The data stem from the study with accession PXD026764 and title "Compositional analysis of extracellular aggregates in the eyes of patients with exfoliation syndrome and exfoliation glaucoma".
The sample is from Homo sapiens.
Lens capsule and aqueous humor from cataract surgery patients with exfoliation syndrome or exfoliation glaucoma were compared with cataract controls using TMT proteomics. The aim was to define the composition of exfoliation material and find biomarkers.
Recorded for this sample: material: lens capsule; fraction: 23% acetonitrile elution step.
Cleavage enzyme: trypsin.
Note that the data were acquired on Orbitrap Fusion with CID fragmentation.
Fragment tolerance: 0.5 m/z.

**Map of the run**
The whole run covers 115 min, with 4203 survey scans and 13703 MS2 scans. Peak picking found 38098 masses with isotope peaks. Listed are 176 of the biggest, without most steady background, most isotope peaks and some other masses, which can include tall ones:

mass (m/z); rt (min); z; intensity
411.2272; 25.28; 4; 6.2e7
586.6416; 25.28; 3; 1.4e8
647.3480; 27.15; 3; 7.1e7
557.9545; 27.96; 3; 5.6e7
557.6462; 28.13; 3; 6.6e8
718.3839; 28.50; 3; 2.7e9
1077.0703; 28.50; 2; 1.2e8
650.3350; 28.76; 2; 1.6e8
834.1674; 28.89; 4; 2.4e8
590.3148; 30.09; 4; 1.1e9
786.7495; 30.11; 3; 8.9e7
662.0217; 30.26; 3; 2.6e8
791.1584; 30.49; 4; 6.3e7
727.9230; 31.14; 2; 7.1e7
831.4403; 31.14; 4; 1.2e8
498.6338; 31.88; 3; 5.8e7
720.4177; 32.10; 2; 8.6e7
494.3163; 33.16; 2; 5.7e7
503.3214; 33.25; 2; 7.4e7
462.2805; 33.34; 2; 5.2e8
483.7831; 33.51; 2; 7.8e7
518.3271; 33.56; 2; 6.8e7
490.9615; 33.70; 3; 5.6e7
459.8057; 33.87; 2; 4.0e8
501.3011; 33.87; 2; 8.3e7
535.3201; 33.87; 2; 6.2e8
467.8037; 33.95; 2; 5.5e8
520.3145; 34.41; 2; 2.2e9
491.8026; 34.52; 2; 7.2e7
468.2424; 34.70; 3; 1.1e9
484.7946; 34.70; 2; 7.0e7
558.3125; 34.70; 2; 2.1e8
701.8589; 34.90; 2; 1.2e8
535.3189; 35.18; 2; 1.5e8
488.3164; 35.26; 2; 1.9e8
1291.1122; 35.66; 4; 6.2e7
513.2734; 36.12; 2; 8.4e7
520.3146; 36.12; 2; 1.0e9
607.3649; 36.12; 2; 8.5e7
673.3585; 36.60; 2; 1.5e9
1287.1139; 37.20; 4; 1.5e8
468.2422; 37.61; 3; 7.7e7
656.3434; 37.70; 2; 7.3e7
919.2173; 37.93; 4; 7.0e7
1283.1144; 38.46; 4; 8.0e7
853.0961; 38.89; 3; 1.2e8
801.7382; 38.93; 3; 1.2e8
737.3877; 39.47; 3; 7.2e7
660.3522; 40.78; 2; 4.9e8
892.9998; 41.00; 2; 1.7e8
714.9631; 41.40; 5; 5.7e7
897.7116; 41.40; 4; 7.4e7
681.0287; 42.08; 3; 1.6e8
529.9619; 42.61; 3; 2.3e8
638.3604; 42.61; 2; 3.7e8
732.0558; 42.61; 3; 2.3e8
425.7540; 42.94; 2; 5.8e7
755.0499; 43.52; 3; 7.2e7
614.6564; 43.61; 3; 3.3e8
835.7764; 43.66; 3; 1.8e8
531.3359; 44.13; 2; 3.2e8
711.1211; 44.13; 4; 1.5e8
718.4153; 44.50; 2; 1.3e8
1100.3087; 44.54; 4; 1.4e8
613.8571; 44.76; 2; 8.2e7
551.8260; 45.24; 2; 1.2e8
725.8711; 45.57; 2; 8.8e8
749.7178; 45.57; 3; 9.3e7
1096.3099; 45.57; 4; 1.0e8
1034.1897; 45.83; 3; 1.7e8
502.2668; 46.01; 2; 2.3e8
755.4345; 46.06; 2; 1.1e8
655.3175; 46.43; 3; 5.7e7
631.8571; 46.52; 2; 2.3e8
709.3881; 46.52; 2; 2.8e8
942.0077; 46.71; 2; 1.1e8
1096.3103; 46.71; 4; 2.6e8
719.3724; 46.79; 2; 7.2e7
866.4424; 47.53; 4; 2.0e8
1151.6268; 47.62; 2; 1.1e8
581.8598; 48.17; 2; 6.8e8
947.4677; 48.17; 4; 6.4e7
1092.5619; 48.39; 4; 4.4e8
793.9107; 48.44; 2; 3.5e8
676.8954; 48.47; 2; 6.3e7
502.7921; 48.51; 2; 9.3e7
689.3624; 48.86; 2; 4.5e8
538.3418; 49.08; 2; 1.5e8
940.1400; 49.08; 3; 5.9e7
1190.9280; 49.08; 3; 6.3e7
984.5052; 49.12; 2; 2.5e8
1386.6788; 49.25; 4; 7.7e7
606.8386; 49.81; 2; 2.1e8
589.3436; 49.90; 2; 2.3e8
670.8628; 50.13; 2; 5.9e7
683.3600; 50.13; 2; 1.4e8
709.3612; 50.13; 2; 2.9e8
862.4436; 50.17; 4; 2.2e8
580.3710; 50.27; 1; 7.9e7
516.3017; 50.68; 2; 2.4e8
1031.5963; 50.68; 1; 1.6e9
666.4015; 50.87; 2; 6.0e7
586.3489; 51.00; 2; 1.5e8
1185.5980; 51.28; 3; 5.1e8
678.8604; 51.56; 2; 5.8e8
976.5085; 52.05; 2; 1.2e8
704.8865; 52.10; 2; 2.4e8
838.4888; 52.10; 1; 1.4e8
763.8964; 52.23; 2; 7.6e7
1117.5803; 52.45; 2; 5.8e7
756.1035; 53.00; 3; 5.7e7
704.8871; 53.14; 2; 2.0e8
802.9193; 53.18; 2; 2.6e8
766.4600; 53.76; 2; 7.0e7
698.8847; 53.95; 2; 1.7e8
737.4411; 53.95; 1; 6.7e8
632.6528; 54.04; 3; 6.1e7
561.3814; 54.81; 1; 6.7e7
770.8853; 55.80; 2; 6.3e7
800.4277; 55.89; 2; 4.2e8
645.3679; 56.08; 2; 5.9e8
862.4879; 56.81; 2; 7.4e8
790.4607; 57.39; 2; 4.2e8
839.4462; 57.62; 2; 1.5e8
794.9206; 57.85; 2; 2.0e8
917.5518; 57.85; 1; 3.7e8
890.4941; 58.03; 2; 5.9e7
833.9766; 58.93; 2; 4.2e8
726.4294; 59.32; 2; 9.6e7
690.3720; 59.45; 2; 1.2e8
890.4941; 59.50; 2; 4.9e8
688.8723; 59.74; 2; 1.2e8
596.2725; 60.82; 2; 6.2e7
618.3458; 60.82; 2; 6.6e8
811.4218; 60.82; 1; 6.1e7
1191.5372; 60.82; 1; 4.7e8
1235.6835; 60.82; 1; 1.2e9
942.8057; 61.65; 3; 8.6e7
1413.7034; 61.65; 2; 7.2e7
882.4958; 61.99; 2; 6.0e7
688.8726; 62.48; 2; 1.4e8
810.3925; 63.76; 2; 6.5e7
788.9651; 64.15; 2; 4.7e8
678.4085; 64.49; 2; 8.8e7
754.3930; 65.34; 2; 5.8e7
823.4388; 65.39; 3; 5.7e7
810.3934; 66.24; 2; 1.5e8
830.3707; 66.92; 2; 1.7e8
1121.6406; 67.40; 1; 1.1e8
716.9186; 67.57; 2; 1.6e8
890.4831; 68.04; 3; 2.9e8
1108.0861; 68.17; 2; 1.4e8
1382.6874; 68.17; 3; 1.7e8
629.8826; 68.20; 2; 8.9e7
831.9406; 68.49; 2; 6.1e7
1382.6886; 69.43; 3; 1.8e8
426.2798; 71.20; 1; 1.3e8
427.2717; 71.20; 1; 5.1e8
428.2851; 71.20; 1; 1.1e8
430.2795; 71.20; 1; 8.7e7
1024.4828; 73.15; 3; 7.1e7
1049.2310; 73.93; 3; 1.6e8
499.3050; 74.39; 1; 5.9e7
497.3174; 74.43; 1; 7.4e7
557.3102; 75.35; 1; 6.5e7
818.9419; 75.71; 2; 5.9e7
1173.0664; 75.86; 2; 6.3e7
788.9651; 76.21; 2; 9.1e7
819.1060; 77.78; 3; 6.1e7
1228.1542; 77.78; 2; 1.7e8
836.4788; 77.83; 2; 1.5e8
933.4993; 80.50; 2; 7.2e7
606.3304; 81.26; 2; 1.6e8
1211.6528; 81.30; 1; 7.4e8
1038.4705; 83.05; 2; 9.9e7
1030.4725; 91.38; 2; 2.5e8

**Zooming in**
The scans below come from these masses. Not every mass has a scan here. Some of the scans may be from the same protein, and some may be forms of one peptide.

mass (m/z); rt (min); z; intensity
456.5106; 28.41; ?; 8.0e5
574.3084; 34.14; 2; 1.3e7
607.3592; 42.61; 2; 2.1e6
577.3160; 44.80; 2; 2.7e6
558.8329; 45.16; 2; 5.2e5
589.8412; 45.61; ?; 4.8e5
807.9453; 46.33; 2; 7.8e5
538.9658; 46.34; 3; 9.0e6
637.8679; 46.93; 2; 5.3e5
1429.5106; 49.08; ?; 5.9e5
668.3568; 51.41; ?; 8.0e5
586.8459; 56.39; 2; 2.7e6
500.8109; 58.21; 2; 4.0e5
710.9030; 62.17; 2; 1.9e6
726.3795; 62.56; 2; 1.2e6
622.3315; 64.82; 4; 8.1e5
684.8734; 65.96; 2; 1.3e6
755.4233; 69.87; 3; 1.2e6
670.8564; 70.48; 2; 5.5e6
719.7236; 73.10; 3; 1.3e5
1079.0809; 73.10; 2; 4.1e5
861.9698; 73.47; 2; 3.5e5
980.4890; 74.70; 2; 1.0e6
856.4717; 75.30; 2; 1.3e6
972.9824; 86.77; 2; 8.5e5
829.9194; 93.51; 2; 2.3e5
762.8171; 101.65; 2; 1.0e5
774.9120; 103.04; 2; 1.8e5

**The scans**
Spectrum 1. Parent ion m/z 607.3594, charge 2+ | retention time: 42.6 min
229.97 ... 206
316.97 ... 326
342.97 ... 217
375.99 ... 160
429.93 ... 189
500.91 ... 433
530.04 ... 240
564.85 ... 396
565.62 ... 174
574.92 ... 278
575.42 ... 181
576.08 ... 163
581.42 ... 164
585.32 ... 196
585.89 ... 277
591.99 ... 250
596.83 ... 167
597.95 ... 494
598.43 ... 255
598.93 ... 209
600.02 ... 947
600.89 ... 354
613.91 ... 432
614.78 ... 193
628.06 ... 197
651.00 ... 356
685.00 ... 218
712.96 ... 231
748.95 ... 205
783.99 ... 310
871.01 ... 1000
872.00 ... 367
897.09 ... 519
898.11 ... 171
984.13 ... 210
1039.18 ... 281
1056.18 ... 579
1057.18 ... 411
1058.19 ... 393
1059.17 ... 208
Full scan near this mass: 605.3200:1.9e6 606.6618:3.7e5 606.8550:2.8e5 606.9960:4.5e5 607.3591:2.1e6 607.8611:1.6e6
Peptide call: (+229.16)-LSAVPAEAAR - 0.98
Protein: Leucine-rich repeat, immunoglobulin-like domain and transmembrane domain-containing protein 1 (LRIT1, Q9P2V4)
Peaks accounted for:
m/z 316.97: y3
m/z 342.97: b1
m/z 429.93: b2
m/z 500.91: b3
m/z 596.83: y6-NH3
m/z 597.95: precursor-H2O^2
m/z 600.02: b4
m/z 600.89: b4 isotope
m/z 613.91: y6
m/z 614.78: y6 isotope
m/z 712.96: y7
m/z 783.99: y8
m/z 871.01: y9
m/z 872.00: y9 isotope
m/z 897.09: b7
m/z 898.11: b7 isotope
m/z 1039.18: b9

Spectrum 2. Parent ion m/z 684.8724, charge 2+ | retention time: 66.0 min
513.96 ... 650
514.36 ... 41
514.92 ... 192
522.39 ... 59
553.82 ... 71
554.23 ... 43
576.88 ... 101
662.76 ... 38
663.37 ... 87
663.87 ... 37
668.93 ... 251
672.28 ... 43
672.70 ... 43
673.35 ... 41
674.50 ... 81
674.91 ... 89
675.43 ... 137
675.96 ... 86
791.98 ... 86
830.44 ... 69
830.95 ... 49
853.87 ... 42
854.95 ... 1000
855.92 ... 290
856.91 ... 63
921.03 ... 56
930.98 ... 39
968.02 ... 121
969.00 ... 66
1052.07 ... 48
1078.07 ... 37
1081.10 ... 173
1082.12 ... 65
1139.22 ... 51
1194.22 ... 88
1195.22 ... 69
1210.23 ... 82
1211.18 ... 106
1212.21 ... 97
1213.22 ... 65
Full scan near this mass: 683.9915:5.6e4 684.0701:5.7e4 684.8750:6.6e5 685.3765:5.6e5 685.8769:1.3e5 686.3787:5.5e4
Peptide call: (+229.16)-SMEYDILIR - 0.98
Protein: Laminin subunit beta-1 (LAMB1, P07942)
Peaks accounted for:
m/z 513.96: y4
m/z 576.88: b3
m/z 675.43: precursor-H2O^2
m/z 791.98: y6
m/z 854.95: b5
m/z 855.92: b5 isotope
m/z 921.03: y7
m/z 968.02: b6
m/z 969.00: b6 isotope
m/z 1052.07: y8
m/z 1081.10: b7
m/z 1082.12: b7 isotope
m/z 1194.22: b8
m/z 1195.22: b8 isotope

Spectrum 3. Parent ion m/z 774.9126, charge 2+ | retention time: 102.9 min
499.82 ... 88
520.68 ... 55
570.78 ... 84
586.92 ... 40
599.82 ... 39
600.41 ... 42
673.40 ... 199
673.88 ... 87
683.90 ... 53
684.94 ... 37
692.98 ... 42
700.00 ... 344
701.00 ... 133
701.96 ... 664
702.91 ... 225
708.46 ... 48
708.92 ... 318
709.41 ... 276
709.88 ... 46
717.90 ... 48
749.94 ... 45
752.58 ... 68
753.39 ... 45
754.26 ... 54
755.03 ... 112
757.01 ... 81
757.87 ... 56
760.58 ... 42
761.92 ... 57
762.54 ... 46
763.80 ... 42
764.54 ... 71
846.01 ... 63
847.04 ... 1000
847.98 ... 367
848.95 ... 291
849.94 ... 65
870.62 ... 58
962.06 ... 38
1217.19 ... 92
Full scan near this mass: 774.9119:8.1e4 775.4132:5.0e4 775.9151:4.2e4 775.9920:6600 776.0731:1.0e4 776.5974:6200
Peptide call: (+229.16)-DELLFPSWEAL - 0.30
Protein: Collagen alpha-1(XVIII) chain (COL18A1, P39060), if the peptide is right
Peaks accounted for:
m/z 499.82: y4-H2O
m/z 683.90: y6-H2O
m/z 700.00: b4
m/z 701.00: b4 isotope
m/z 701.96: y6
m/z 702.91: y6 isotope
m/z 847.04: b5
m/z 847.98: b5 isotope
m/z 962.06: y8
m/z 1217.19: b8

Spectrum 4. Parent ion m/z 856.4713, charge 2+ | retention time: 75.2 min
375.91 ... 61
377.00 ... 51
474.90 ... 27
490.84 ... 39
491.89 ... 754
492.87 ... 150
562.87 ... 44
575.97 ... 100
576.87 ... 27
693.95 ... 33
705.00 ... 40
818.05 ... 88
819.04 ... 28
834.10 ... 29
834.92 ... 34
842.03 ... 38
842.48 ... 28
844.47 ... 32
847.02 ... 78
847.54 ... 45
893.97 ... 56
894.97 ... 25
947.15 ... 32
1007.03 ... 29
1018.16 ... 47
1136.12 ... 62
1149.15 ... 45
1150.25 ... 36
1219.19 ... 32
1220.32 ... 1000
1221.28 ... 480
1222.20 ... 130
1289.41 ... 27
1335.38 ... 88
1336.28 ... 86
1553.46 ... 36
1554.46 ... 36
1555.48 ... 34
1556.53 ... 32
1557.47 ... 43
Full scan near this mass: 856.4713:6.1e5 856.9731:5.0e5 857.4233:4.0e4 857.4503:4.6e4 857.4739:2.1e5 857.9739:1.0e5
Peptide call: (+229.16)-FDAMAELETVK(+229.16) - 0.99
Protein: Retinol-binding protein 3 (RBP3, P10745)
Peaks accounted for:
m/z 375.91: y1
m/z 474.90: y2
m/z 491.89: b2
m/z 492.87: b2 isotope
m/z 562.87: b3
m/z 575.97: y3
m/z 576.87: y3 isotope
m/z 693.95: b4
m/z 705.00: y4
m/z 818.05: y5
m/z 819.04: y5 isotope
m/z 847.02: precursor-H2O^2
m/z 893.97: b6
m/z 894.97: b6 isotope
m/z 947.15: y6
m/z 1007.03: b7
m/z 1018.16: y7
m/z 1136.12: b8
m/z 1149.15: y8
m/z 1150.25: y8 isotope
m/z 1219.19: b9-H2O
m/z 1220.32: y9
m/z 1221.28: y9 isotope
m/z 1335.38: y10
m/z 1336.28: b10

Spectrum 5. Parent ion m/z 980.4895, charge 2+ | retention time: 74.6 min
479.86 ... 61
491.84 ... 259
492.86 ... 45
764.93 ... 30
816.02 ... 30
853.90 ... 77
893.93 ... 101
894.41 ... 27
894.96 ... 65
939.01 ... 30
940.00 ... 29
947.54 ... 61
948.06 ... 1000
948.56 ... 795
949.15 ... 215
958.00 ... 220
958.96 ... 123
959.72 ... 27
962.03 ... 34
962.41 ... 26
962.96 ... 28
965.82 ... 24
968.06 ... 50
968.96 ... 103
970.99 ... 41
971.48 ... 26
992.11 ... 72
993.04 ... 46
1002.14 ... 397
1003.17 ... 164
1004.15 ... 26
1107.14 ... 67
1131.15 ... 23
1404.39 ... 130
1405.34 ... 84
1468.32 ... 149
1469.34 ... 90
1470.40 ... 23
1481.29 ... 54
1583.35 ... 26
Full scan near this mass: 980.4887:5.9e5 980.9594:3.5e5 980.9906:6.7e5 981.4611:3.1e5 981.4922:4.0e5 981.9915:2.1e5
Peptide call: not identified

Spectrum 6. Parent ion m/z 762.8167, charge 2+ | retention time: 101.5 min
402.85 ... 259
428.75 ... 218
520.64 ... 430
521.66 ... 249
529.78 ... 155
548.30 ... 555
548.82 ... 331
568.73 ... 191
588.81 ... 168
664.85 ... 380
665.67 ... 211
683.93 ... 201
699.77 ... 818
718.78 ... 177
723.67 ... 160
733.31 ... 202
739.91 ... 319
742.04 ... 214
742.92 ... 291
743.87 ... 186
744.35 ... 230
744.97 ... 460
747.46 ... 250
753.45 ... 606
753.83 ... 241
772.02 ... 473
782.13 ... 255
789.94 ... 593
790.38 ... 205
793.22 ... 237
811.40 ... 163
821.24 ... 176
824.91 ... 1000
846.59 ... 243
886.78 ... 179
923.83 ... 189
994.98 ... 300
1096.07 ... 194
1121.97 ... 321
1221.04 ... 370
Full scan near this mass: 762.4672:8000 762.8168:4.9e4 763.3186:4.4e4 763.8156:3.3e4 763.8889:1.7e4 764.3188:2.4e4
Peptide call: no peptide assigned

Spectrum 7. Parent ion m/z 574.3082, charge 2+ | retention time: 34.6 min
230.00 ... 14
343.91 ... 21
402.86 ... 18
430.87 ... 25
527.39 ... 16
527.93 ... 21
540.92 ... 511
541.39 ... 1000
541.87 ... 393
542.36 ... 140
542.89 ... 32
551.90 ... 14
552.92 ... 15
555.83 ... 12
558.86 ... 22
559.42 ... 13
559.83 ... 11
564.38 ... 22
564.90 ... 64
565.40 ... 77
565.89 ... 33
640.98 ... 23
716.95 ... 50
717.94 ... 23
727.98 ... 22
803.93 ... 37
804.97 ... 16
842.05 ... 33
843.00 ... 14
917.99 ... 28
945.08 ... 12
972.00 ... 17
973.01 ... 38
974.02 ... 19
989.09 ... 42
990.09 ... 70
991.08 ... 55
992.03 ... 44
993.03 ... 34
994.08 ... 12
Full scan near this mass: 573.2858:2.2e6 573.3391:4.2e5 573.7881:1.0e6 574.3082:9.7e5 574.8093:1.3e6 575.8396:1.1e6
Peptide call: (+229.16)-NSPLSGGMR - 0.70
Protein: Collagen alpha-1(XVIII) chain (COL18A1, P39060), if the peptide is right
Peaks accounted for:
m/z 343.91: b1
m/z 430.87: b2
m/z 527.93: b3
m/z 564.90: precursor-H2O^2
m/z 640.98: b4
m/z 716.95: y7
m/z 717.94: y7 isotope
m/z 727.98: b5
m/z 803.93: y8
m/z 804.97: y8 isotope
m/z 842.05: b7
m/z 843.00: b7 isotope
m/z 973.01: b8
m/z 974.02: b8 isotope

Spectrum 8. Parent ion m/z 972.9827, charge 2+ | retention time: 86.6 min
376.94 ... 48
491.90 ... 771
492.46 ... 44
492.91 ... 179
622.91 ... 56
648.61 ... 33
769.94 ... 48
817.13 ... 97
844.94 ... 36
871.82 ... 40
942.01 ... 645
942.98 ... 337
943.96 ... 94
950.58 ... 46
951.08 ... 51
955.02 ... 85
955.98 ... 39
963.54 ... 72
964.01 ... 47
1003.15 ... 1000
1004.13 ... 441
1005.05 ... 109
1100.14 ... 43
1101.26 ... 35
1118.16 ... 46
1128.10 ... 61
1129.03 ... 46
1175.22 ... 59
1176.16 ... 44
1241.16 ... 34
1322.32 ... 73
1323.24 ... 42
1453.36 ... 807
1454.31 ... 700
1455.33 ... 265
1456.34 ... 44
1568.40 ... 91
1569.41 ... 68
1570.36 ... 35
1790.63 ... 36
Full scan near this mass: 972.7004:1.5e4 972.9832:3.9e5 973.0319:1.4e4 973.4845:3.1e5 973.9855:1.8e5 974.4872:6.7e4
Peptide call: (+229.16)-FDMFGDGELLTQ(+0.98)VSR - 0.90
Protein: Retinol-binding protein 3 (RBP3, P10745)
Peaks accounted for:
m/z 376.94: b1
m/z 491.90: b2
m/z 622.91: b3
m/z 769.94: b4
m/z 817.13: y7
m/z 942.01: b6
m/z 942.98: b6 isotope
m/z 963.54: precursor-H2O^2
m/z 1003.15: y9
m/z 1004.13: y9 isotope
m/z 1118.16: y10
m/z 1128.10: b8
m/z 1129.03: b8 isotope
m/z 1175.22: y11
m/z 1176.16: y11 isotope
m/z 1241.16: b9
m/z 1322.32: y12
m/z 1323.24: y12 isotope
m/z 1453.36: y13
m/z 1454.31: y13 isotope
m/z 1568.40: y14
m/z 1569.41: y14 isotope

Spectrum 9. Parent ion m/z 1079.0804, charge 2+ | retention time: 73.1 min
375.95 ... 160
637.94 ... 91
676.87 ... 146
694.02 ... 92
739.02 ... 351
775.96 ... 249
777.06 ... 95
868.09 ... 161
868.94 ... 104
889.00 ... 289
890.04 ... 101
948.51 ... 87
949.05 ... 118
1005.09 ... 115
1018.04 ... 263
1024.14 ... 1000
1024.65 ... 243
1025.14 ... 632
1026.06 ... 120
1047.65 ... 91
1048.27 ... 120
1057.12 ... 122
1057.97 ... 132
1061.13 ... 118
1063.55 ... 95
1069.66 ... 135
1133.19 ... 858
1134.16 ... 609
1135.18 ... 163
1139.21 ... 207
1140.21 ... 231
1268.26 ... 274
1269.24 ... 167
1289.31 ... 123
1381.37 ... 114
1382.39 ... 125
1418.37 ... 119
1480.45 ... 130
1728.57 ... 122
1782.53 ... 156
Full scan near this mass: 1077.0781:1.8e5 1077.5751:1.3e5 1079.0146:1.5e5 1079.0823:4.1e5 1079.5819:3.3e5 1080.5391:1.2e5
Peptide call: (+229.16)-TVSC(+57.02)VLEDGVETYVK(+229.16) - 0.99
Protein: EMILIN-1 (EMILIN1, Q9Y6C2)
Peaks accounted for:
m/z 375.95: y1
m/z 637.94: y3
m/z 676.87: b4
m/z 739.02: y4
m/z 775.96: b5
m/z 777.06: b5 isotope
m/z 868.09: y5
m/z 868.94: y5 isotope
m/z 1024.14: y7
m/z 1069.66: precursor-H2O^2
m/z 1133.19: b8
m/z 1134.16: b8 isotope
m/z 1139.21: y8
m/z 1268.26: y9
m/z 1269.24: y9 isotope
m/z 1289.31: b10
m/z 1381.37: y10
m/z 1418.37: b11
m/z 1480.45: y11

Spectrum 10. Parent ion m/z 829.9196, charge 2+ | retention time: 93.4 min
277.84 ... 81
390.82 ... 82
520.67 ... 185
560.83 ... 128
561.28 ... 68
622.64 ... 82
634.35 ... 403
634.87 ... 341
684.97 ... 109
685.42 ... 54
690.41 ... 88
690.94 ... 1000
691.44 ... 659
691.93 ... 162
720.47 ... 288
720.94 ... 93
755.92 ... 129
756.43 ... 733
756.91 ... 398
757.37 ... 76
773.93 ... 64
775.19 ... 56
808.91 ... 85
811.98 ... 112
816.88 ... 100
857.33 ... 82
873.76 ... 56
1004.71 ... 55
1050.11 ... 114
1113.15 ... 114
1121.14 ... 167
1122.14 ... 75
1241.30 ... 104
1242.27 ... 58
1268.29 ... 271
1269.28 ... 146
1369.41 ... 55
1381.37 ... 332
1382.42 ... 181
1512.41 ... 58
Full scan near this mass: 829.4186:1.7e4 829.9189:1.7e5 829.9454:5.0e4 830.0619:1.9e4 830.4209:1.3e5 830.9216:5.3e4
Peptide call: (+229.16)-TATAAEEFAFLMQ - 0.99
Protein: Retinol-binding protein 3 (RBP3, P10745)
Peaks accounted for:
m/z 277.84: y2
m/z 390.82: y3
m/z 756.43: y6
m/z 773.93: b6
m/z 1050.11: b8
m/z 1121.14: b9
m/z 1122.14: b9 isotope
m/z 1268.29: b10
m/z 1269.28: b10 isotope
m/z 1381.37: b11
m/z 1382.42: b11 isotope
m/z 1512.41: b12

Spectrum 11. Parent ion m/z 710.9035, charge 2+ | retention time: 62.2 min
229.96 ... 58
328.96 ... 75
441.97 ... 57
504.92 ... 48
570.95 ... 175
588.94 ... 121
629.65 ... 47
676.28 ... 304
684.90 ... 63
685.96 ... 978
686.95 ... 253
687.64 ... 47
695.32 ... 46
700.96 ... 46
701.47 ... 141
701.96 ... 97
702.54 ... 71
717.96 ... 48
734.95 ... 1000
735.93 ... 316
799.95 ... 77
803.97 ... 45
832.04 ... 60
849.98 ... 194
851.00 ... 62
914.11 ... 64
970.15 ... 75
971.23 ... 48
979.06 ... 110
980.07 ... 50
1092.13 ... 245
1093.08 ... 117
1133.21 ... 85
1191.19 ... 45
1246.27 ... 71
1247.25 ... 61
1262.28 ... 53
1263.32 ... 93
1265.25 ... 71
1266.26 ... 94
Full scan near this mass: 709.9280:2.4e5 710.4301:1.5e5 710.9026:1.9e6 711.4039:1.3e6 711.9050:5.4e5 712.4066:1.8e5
Peptide call: (+229.16)-VLEDNIGYLR - 0.99
Protein: Retinol-binding protein 3 (RBP3, P10745)
Peaks accounted for:
m/z 328.96: b1
m/z 441.97: b2
m/z 570.95: b3
m/z 685.96: b4
m/z 686.95: b4 isotope
m/z 701.47: precursor-H2O^2
m/z 717.96: y6-NH3
m/z 734.95: y6
m/z 735.93: y6 isotope
m/z 799.95: b5
m/z 832.04: y7-H2O
m/z 849.98: y7
m/z 851.00: y7 isotope
m/z 970.15: b7
m/z 971.23: b7 isotope
m/z 979.06: y8
m/z 980.07: y8 isotope
m/z 1092.13: y9
m/z 1093.08: y9 isotope
m/z 1133.21: b8
m/z 1246.27: b9
m/z 1247.25: b9 isotope

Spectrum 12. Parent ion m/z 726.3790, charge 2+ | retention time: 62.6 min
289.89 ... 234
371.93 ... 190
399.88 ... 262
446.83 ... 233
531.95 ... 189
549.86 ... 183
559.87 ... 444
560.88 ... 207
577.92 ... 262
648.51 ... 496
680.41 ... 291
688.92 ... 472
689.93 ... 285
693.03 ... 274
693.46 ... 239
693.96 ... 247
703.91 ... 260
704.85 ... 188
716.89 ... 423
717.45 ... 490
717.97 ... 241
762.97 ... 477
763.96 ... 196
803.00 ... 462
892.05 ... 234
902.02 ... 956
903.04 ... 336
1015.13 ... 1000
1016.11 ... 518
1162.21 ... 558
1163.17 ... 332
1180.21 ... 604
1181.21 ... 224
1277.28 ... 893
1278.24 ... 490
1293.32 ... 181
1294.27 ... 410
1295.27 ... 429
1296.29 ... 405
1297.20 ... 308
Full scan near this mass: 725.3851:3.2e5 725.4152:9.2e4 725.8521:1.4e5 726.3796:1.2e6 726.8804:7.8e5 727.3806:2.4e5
Peptide call: (+229.16)-GC(+57.02)IENVIFN(+0.98)R - 0.90; or (+229.16)-GC(+57.02)IEN(+0.98)VIFNR - 0.05
Protein: Contactin-associated protein 1 (CNTNAP1, P78357)
Fragments explained for the leading candidate:
m/z 289.89: y2
m/z 446.83: b2
m/z 531.95: a3 or y4-H2O
m/z 549.86: y4
m/z 559.87: b3
m/z 560.88: b3 isotope
m/z 688.92: b4
m/z 716.89: precursor-H2O^2
m/z 762.97: y6
m/z 763.96: y6 isotope
m/z 803.00: b5
m/z 892.05: y7
m/z 902.02: b6
m/z 903.04: b6 isotope
m/z 1015.13: b7
m/z 1016.11: b7 isotope
m/z 1162.21: b8
m/z 1163.17: b8 isotope
m/z 1277.28: b9
m/z 1278.24: b9 isotope

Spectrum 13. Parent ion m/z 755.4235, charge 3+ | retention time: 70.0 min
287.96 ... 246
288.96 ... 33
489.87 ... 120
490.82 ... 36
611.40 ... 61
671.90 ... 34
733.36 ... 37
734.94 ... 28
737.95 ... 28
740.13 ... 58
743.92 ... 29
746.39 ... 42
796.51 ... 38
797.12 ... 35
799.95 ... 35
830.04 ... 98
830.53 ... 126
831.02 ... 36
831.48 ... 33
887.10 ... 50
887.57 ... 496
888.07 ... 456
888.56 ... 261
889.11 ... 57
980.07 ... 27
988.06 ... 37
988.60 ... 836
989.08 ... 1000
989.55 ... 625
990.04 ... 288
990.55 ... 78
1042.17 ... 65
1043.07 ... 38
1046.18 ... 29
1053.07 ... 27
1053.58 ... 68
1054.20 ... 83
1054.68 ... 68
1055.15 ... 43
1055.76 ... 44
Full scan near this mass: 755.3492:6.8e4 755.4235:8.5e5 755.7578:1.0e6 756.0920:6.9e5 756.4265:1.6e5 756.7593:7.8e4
Peptide call: (+229.16)-ELAEQLEFIK(+229.16)N(+0.98)SDIR - 0.50
Protein: Laminin subunit beta-1 (LAMB1, P07942), if the peptide is right
Peaks accounted for:
m/z 287.96: y2
m/z 489.87: y4
m/z 490.82: y4 isotope
m/z 671.90: b4
m/z 799.95: b5
m/z 830.53: b10^2
m/z 887.57: b11^2
m/z 989.08: b13^2
m/z 1042.17: b7
m/z 1043.07: b7 isotope

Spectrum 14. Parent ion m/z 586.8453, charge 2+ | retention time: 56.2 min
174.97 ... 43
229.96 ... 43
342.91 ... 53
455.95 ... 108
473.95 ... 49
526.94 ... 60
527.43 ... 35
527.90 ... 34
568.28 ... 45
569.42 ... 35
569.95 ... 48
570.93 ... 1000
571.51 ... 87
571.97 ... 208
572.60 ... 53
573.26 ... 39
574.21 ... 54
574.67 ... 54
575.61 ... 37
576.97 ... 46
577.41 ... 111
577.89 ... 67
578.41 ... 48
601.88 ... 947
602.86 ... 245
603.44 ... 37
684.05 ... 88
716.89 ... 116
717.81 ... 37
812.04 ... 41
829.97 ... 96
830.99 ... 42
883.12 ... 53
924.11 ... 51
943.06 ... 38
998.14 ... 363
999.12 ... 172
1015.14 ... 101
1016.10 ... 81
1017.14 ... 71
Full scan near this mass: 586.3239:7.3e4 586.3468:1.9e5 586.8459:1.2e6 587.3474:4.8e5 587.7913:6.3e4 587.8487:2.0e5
Peptide call: (+229.16)-LLDLQAN(+0.98)R - 0.95
Protein: Leucine-rich repeat, immunoglobulin-like domain and transmembrane domain-containing protein 1 (LRIT1, Q9P2V4)
Peaks accounted for:
m/z 342.91: b1
m/z 455.95: b2
m/z 570.93: b3
m/z 577.41: precursor-H2O^2
m/z 601.88: y5
m/z 602.86: y5 isotope
m/z 684.05: b4
m/z 716.89: y6
m/z 717.81: y6 isotope
m/z 829.97: y7
m/z 830.99: y7 isotope
m/z 883.12: b6
m/z 998.14: b7
m/z 999.12: b7 isotope

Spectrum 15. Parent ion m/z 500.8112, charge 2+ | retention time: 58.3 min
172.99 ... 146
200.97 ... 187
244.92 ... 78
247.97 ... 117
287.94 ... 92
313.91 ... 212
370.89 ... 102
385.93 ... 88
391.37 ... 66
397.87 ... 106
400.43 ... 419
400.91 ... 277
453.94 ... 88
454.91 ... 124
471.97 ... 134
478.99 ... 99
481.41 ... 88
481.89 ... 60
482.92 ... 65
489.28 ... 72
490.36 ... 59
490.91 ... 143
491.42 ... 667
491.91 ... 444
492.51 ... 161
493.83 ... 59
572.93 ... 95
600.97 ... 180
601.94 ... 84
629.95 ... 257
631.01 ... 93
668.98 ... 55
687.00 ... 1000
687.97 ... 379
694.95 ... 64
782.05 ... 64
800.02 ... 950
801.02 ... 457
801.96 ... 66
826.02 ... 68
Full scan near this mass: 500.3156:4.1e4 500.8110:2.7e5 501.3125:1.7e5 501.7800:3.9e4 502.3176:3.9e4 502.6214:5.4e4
Peptide call: SLLGGTALLR - 0.99
Protein: Leucine-rich repeat, immunoglobulin-like domain and transmembrane domain-containing protein 1 (LRIT1, Q9P2V4)
Peaks accounted for:
m/z 172.99: a2
m/z 200.97: b2
m/z 287.94: y2
m/z 313.91: b3
m/z 370.89: b4
m/z 391.37: y8-H2O^2
m/z 400.43: y8^2
m/z 400.91: y3
m/z 453.94: y4-H2O
m/z 454.91: y4-NH3
m/z 471.97: y4
m/z 491.42: precursor-H2O^2
m/z 572.93: y5
m/z 629.95: y6
m/z 631.01: y6 isotope
m/z 668.98: y7-H2O
m/z 687.00: y7
m/z 687.97: y7 isotope
m/z 694.95: b8-H2O
m/z 782.05: y8-H2O
m/z 800.02: y8
m/z 801.02: y8 isotope
m/z 826.02: b9

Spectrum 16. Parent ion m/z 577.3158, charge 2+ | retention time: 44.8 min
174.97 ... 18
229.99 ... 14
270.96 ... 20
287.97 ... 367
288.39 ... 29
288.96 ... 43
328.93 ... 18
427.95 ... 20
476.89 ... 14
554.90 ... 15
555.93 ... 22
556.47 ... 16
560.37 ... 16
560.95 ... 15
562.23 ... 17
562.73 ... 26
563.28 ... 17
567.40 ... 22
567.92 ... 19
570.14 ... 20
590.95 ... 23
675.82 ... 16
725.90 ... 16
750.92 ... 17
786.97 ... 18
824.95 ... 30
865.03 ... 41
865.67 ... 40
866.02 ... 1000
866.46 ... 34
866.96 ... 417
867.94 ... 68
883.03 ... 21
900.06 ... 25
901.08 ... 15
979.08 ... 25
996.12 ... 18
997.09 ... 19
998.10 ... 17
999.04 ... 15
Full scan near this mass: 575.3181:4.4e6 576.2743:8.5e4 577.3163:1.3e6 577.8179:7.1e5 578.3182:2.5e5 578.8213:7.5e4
Peptide call: (+229.16)-VVYC(+57.02)DIR - 0.50
Protein: Contactin-associated protein 1 (CNTNAP1, P78357), if the peptide is right
Peaks accounted for:
m/z 287.97: y2
m/z 427.95: b2
m/z 590.95: b3
m/z 824.95: y6
m/z 866.02: b5
m/z 979.08: b6

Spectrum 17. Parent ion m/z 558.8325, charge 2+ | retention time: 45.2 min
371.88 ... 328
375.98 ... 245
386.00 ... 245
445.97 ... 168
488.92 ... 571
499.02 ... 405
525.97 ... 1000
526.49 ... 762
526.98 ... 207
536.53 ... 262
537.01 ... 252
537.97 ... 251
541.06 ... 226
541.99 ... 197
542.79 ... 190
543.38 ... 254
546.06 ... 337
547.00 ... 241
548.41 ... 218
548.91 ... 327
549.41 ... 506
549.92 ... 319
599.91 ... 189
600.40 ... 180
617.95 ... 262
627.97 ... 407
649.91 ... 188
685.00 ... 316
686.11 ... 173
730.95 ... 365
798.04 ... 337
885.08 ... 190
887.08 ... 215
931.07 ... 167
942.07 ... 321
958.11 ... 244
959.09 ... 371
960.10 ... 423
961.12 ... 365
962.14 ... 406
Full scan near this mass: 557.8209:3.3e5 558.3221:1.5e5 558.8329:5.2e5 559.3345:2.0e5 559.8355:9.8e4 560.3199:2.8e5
Peptide call: (+229.16)-GVLQ(+0.98)GLSGR - 0.99
Protein: EMILIN-1 (EMILIN1, Q9Y6C2)
Peaks accounted for:
m/z 386.00: b2
m/z 488.92: y5
m/z 499.02: b3
m/z 549.41: precursor-H2O^2
m/z 599.91: y6-H2O
m/z 617.95: y6
m/z 627.97: b4
m/z 685.00: b5
m/z 686.11: b5 isotope
m/z 730.95: y7
m/z 798.04: b6
m/z 885.08: b7
m/z 942.07: b8

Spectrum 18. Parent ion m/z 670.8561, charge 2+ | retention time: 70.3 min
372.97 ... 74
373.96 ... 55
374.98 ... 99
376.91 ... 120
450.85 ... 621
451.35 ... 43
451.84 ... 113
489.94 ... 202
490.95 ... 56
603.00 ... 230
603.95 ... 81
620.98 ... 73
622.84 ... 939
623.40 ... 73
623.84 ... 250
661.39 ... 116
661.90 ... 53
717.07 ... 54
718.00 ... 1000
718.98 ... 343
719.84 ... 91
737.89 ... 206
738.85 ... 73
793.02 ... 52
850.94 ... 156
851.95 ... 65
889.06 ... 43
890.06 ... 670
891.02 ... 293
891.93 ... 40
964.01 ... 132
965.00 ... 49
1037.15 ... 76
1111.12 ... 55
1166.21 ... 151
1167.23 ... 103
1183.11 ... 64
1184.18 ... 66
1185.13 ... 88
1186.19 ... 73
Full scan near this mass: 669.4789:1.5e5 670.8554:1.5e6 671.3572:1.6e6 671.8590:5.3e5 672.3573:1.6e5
Peptide call: (+229.16)-FILN(+0.98)GDFER - 0.95
Protein: Contactin-associated protein 1 (CNTNAP1, P78357)
Peaks accounted for:
m/z 376.91: b1
m/z 450.85: y3
m/z 489.94: b2
m/z 490.95: b2 isotope
m/z 603.00: b3
m/z 603.95: b3 isotope
m/z 622.84: y5
m/z 661.39: precursor-H2O^2
m/z 718.00: b4
m/z 718.98: b4 isotope
m/z 737.89: y6
m/z 738.85: y6 isotope
m/z 850.94: y7
m/z 851.95: y7 isotope
m/z 890.06: b6
m/z 891.02: b6 isotope
m/z 964.01: y8
m/z 965.00: y8 isotope
m/z 1037.15: b7
m/z 1166.21: b8
m/z 1167.23: b8 isotope

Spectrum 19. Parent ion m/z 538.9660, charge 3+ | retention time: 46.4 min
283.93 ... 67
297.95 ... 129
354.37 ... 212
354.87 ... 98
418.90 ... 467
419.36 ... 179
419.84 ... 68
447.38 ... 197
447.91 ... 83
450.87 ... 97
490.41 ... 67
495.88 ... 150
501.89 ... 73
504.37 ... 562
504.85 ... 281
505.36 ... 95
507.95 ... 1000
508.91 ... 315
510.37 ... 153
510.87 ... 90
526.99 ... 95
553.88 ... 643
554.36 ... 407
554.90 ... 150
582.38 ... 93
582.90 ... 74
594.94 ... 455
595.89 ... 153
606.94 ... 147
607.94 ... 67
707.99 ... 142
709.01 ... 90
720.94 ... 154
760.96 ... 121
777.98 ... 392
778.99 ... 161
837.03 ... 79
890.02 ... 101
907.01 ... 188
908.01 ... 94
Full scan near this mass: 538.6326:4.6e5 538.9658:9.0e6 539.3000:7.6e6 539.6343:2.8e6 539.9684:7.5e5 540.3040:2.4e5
Peptide call: (+229.16)-HEVLEGNVGYLR - 0.99
Protein: Retinol-binding protein 3 (RBP3, P10745)
Peaks accounted for:
m/z 297.95: b3^2
m/z 354.37: b4^2
m/z 418.90: b5^2
m/z 447.38: b6^2
m/z 450.87: y3
m/z 495.88: b2
m/z 504.37: b7^2
m/z 507.95: y4
m/z 508.91: y4 isotope
m/z 510.37: y9^2
m/z 553.88: b8^2
m/z 582.38: b9^2
m/z 594.94: b3
m/z 595.89: b3 isotope
m/z 606.94: y5
m/z 607.94: y5 isotope
m/z 707.99: b4
m/z 720.94: y6
m/z 777.98: y7
m/z 778.99: y7 isotope
m/z 837.03: b5
m/z 890.02: y8-NH3
m/z 907.01: y8
m/z 908.01: y8 isotope

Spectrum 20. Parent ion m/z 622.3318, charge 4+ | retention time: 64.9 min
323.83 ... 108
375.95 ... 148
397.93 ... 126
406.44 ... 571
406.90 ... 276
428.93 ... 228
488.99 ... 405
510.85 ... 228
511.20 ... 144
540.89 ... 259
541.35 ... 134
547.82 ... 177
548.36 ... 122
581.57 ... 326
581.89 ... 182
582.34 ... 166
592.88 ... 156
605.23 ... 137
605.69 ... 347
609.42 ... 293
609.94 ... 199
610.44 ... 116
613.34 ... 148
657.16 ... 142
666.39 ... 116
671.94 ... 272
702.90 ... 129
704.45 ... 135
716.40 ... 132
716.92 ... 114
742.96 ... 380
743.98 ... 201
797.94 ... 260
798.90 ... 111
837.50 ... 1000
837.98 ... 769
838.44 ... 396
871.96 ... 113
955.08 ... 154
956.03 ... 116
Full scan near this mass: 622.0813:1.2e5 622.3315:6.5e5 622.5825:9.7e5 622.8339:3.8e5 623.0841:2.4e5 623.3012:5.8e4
Peptide call: (+229.16)-VDIDAPDVDVHGPDWHLK(+229.16) - 0.60
Protein: Neuroblast differentiation-associated protein AHNAK (AHNAK, Q09666), if the peptide is right
Peaks accounted for:
m/z 375.95: y1
m/z 406.44: y4^2
m/z 488.99: y2
m/z 511.20: y11^3
m/z 581.89: y13^3
m/z 605.69: y14^3
m/z 671.94: b4
m/z 702.90: b11^2
m/z 716.40: y10^2
m/z 742.96: b5
m/z 743.98: b5 isotope
m/z 837.50: b14^2
m/z 871.96: y13^2
m/z 955.08: b7
m/z 956.03: b7 isotope

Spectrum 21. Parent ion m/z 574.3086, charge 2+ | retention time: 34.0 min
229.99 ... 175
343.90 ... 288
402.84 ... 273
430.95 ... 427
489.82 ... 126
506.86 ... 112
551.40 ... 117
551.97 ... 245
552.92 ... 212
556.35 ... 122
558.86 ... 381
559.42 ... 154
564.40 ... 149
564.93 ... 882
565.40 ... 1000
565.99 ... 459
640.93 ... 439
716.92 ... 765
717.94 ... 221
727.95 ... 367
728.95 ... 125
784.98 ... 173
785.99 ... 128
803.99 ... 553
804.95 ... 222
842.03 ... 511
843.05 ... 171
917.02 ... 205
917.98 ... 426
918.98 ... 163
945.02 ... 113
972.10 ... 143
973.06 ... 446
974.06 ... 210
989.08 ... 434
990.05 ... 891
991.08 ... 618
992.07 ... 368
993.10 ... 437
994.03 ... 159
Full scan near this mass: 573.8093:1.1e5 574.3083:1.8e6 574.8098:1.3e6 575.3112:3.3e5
Peptide call: (+229.16)-NSPLSGGMR - 0.98
Protein: Collagen alpha-1(XVIII) chain (COL18A1, P39060)
Peaks accounted for:
m/z 343.90: b1
m/z 402.84: a2 or y4-NH3
m/z 430.95: b2
m/z 489.82: y5-NH3
m/z 506.86: y5
m/z 564.93: precursor-H2O^2
m/z 640.93: b4
m/z 716.92: y7
m/z 717.94: y7 isotope
m/z 727.95: b5
m/z 728.95: b5 isotope
m/z 784.98: b6
m/z 803.99: y8
m/z 804.95: y8 isotope
m/z 842.03: b7
m/z 843.05: b7 isotope
m/z 973.06: b8
m/z 974.06: b8 isotope

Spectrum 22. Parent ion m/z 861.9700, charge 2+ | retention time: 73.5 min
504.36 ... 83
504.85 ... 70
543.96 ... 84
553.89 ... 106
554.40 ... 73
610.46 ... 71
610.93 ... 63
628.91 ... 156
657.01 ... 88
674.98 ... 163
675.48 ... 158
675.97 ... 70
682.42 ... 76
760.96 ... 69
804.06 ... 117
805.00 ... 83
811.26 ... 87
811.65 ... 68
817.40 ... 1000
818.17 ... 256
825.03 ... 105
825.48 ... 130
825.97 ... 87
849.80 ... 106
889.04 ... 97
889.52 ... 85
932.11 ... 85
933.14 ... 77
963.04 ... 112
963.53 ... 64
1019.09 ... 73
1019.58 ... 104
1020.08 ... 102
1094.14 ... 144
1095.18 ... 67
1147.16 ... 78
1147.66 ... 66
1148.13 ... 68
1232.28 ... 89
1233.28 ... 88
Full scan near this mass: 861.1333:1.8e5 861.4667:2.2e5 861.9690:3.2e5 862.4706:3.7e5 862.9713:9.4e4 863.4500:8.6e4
Peptide call: no reliable match

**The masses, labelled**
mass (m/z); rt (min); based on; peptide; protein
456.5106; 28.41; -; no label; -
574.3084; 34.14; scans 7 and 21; (+229.16)-NSPLSGGMR; COL18A1
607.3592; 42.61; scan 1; (+229.16)-LSAVPAEAAR; LRIT1
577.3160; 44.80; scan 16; (+229.16)-VVYC(+57.02)DIR (uncertain); CNTNAP1, if the peptide is right
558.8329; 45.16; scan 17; (+229.16)-GVLQ(+0.98)GLSGR; EMILIN1
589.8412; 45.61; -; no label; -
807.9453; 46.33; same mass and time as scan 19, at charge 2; (+229.16)-HEVLEGNVGYLR; RBP3
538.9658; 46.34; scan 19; (+229.16)-HEVLEGNVGYLR; RBP3
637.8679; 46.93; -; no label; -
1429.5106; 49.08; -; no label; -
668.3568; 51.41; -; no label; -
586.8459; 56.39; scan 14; (+229.16)-LLDLQAN(+0.98)R; LRIT1
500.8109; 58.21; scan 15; SLLGGTALLR; LRIT1
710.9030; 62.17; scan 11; (+229.16)-VLEDNIGYLR; RBP3
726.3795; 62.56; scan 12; (+229.16)-GC(+57.02)IENVIFN(+0.98)R (site uncertain); CNTNAP1
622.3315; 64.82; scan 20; (+229.16)-VDIDAPDVDVHGPDWHLK(+229.16) (uncertain); AHNAK, if the peptide is right
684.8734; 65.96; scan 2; (+229.16)-SMEYDILIR; LAMB1
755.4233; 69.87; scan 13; (+229.16)-ELAEQLEFIK(+229.16)N(+0.98)SDIR (only a guess); LAMB1, if the peptide is right
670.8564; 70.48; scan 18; (+229.16)-FILN(+0.98)GDFER; CNTNAP1
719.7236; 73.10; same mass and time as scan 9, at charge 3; (+229.16)-TVSC(+57.02)VLEDGVETYVK(+229.16); EMILIN1
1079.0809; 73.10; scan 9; (+229.16)-TVSC(+57.02)VLEDGVETYVK(+229.16); EMILIN1
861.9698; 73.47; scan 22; no label; -
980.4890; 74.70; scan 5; no label; -
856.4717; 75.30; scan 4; (+229.16)-FDAMAELETVK(+229.16); RBP3
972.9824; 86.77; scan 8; (+229.16)-FDMFGDGELLTQ(+0.98)VSR; RBP3
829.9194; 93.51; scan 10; (+229.16)-TATAAEEFAFLMQ; RBP3
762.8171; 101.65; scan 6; no label; -
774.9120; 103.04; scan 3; (+229.16)-DELLFPSWEAL (only a guess); COL18A1, if the peptide is right

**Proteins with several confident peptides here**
- Scans 1, 14 and 15: 3 peptides of Leucine-rich repeat, immunoglobulin-like domain and transmembrane domain-containing protein 1 (LRIT1, Q9P2V4). These scans cover residues 135-152 and 265-274 of its 623 residues.
- Scans 4, 8, 10, 11 and 19: 5 peptides of Retinol-binding protein 3 (RBP3, P10745). These scans cover residues 123-134, 545-557, 748-758 and 1037-1061 of its 1247 residues.
- Scans 9 and 17: 2 peptides of EMILIN-1 (EMILIN1, Q9Y6C2). These scans cover residues 67-81 and 197-205 of its 1016 residues.
- Scans 12 and 18: 2 peptides of Contactin-associated protein 1 (CNTNAP1, P78357). These scans cover residues 286-294 and 322-331 of its 1384 residues. Scan 16 may belong here too.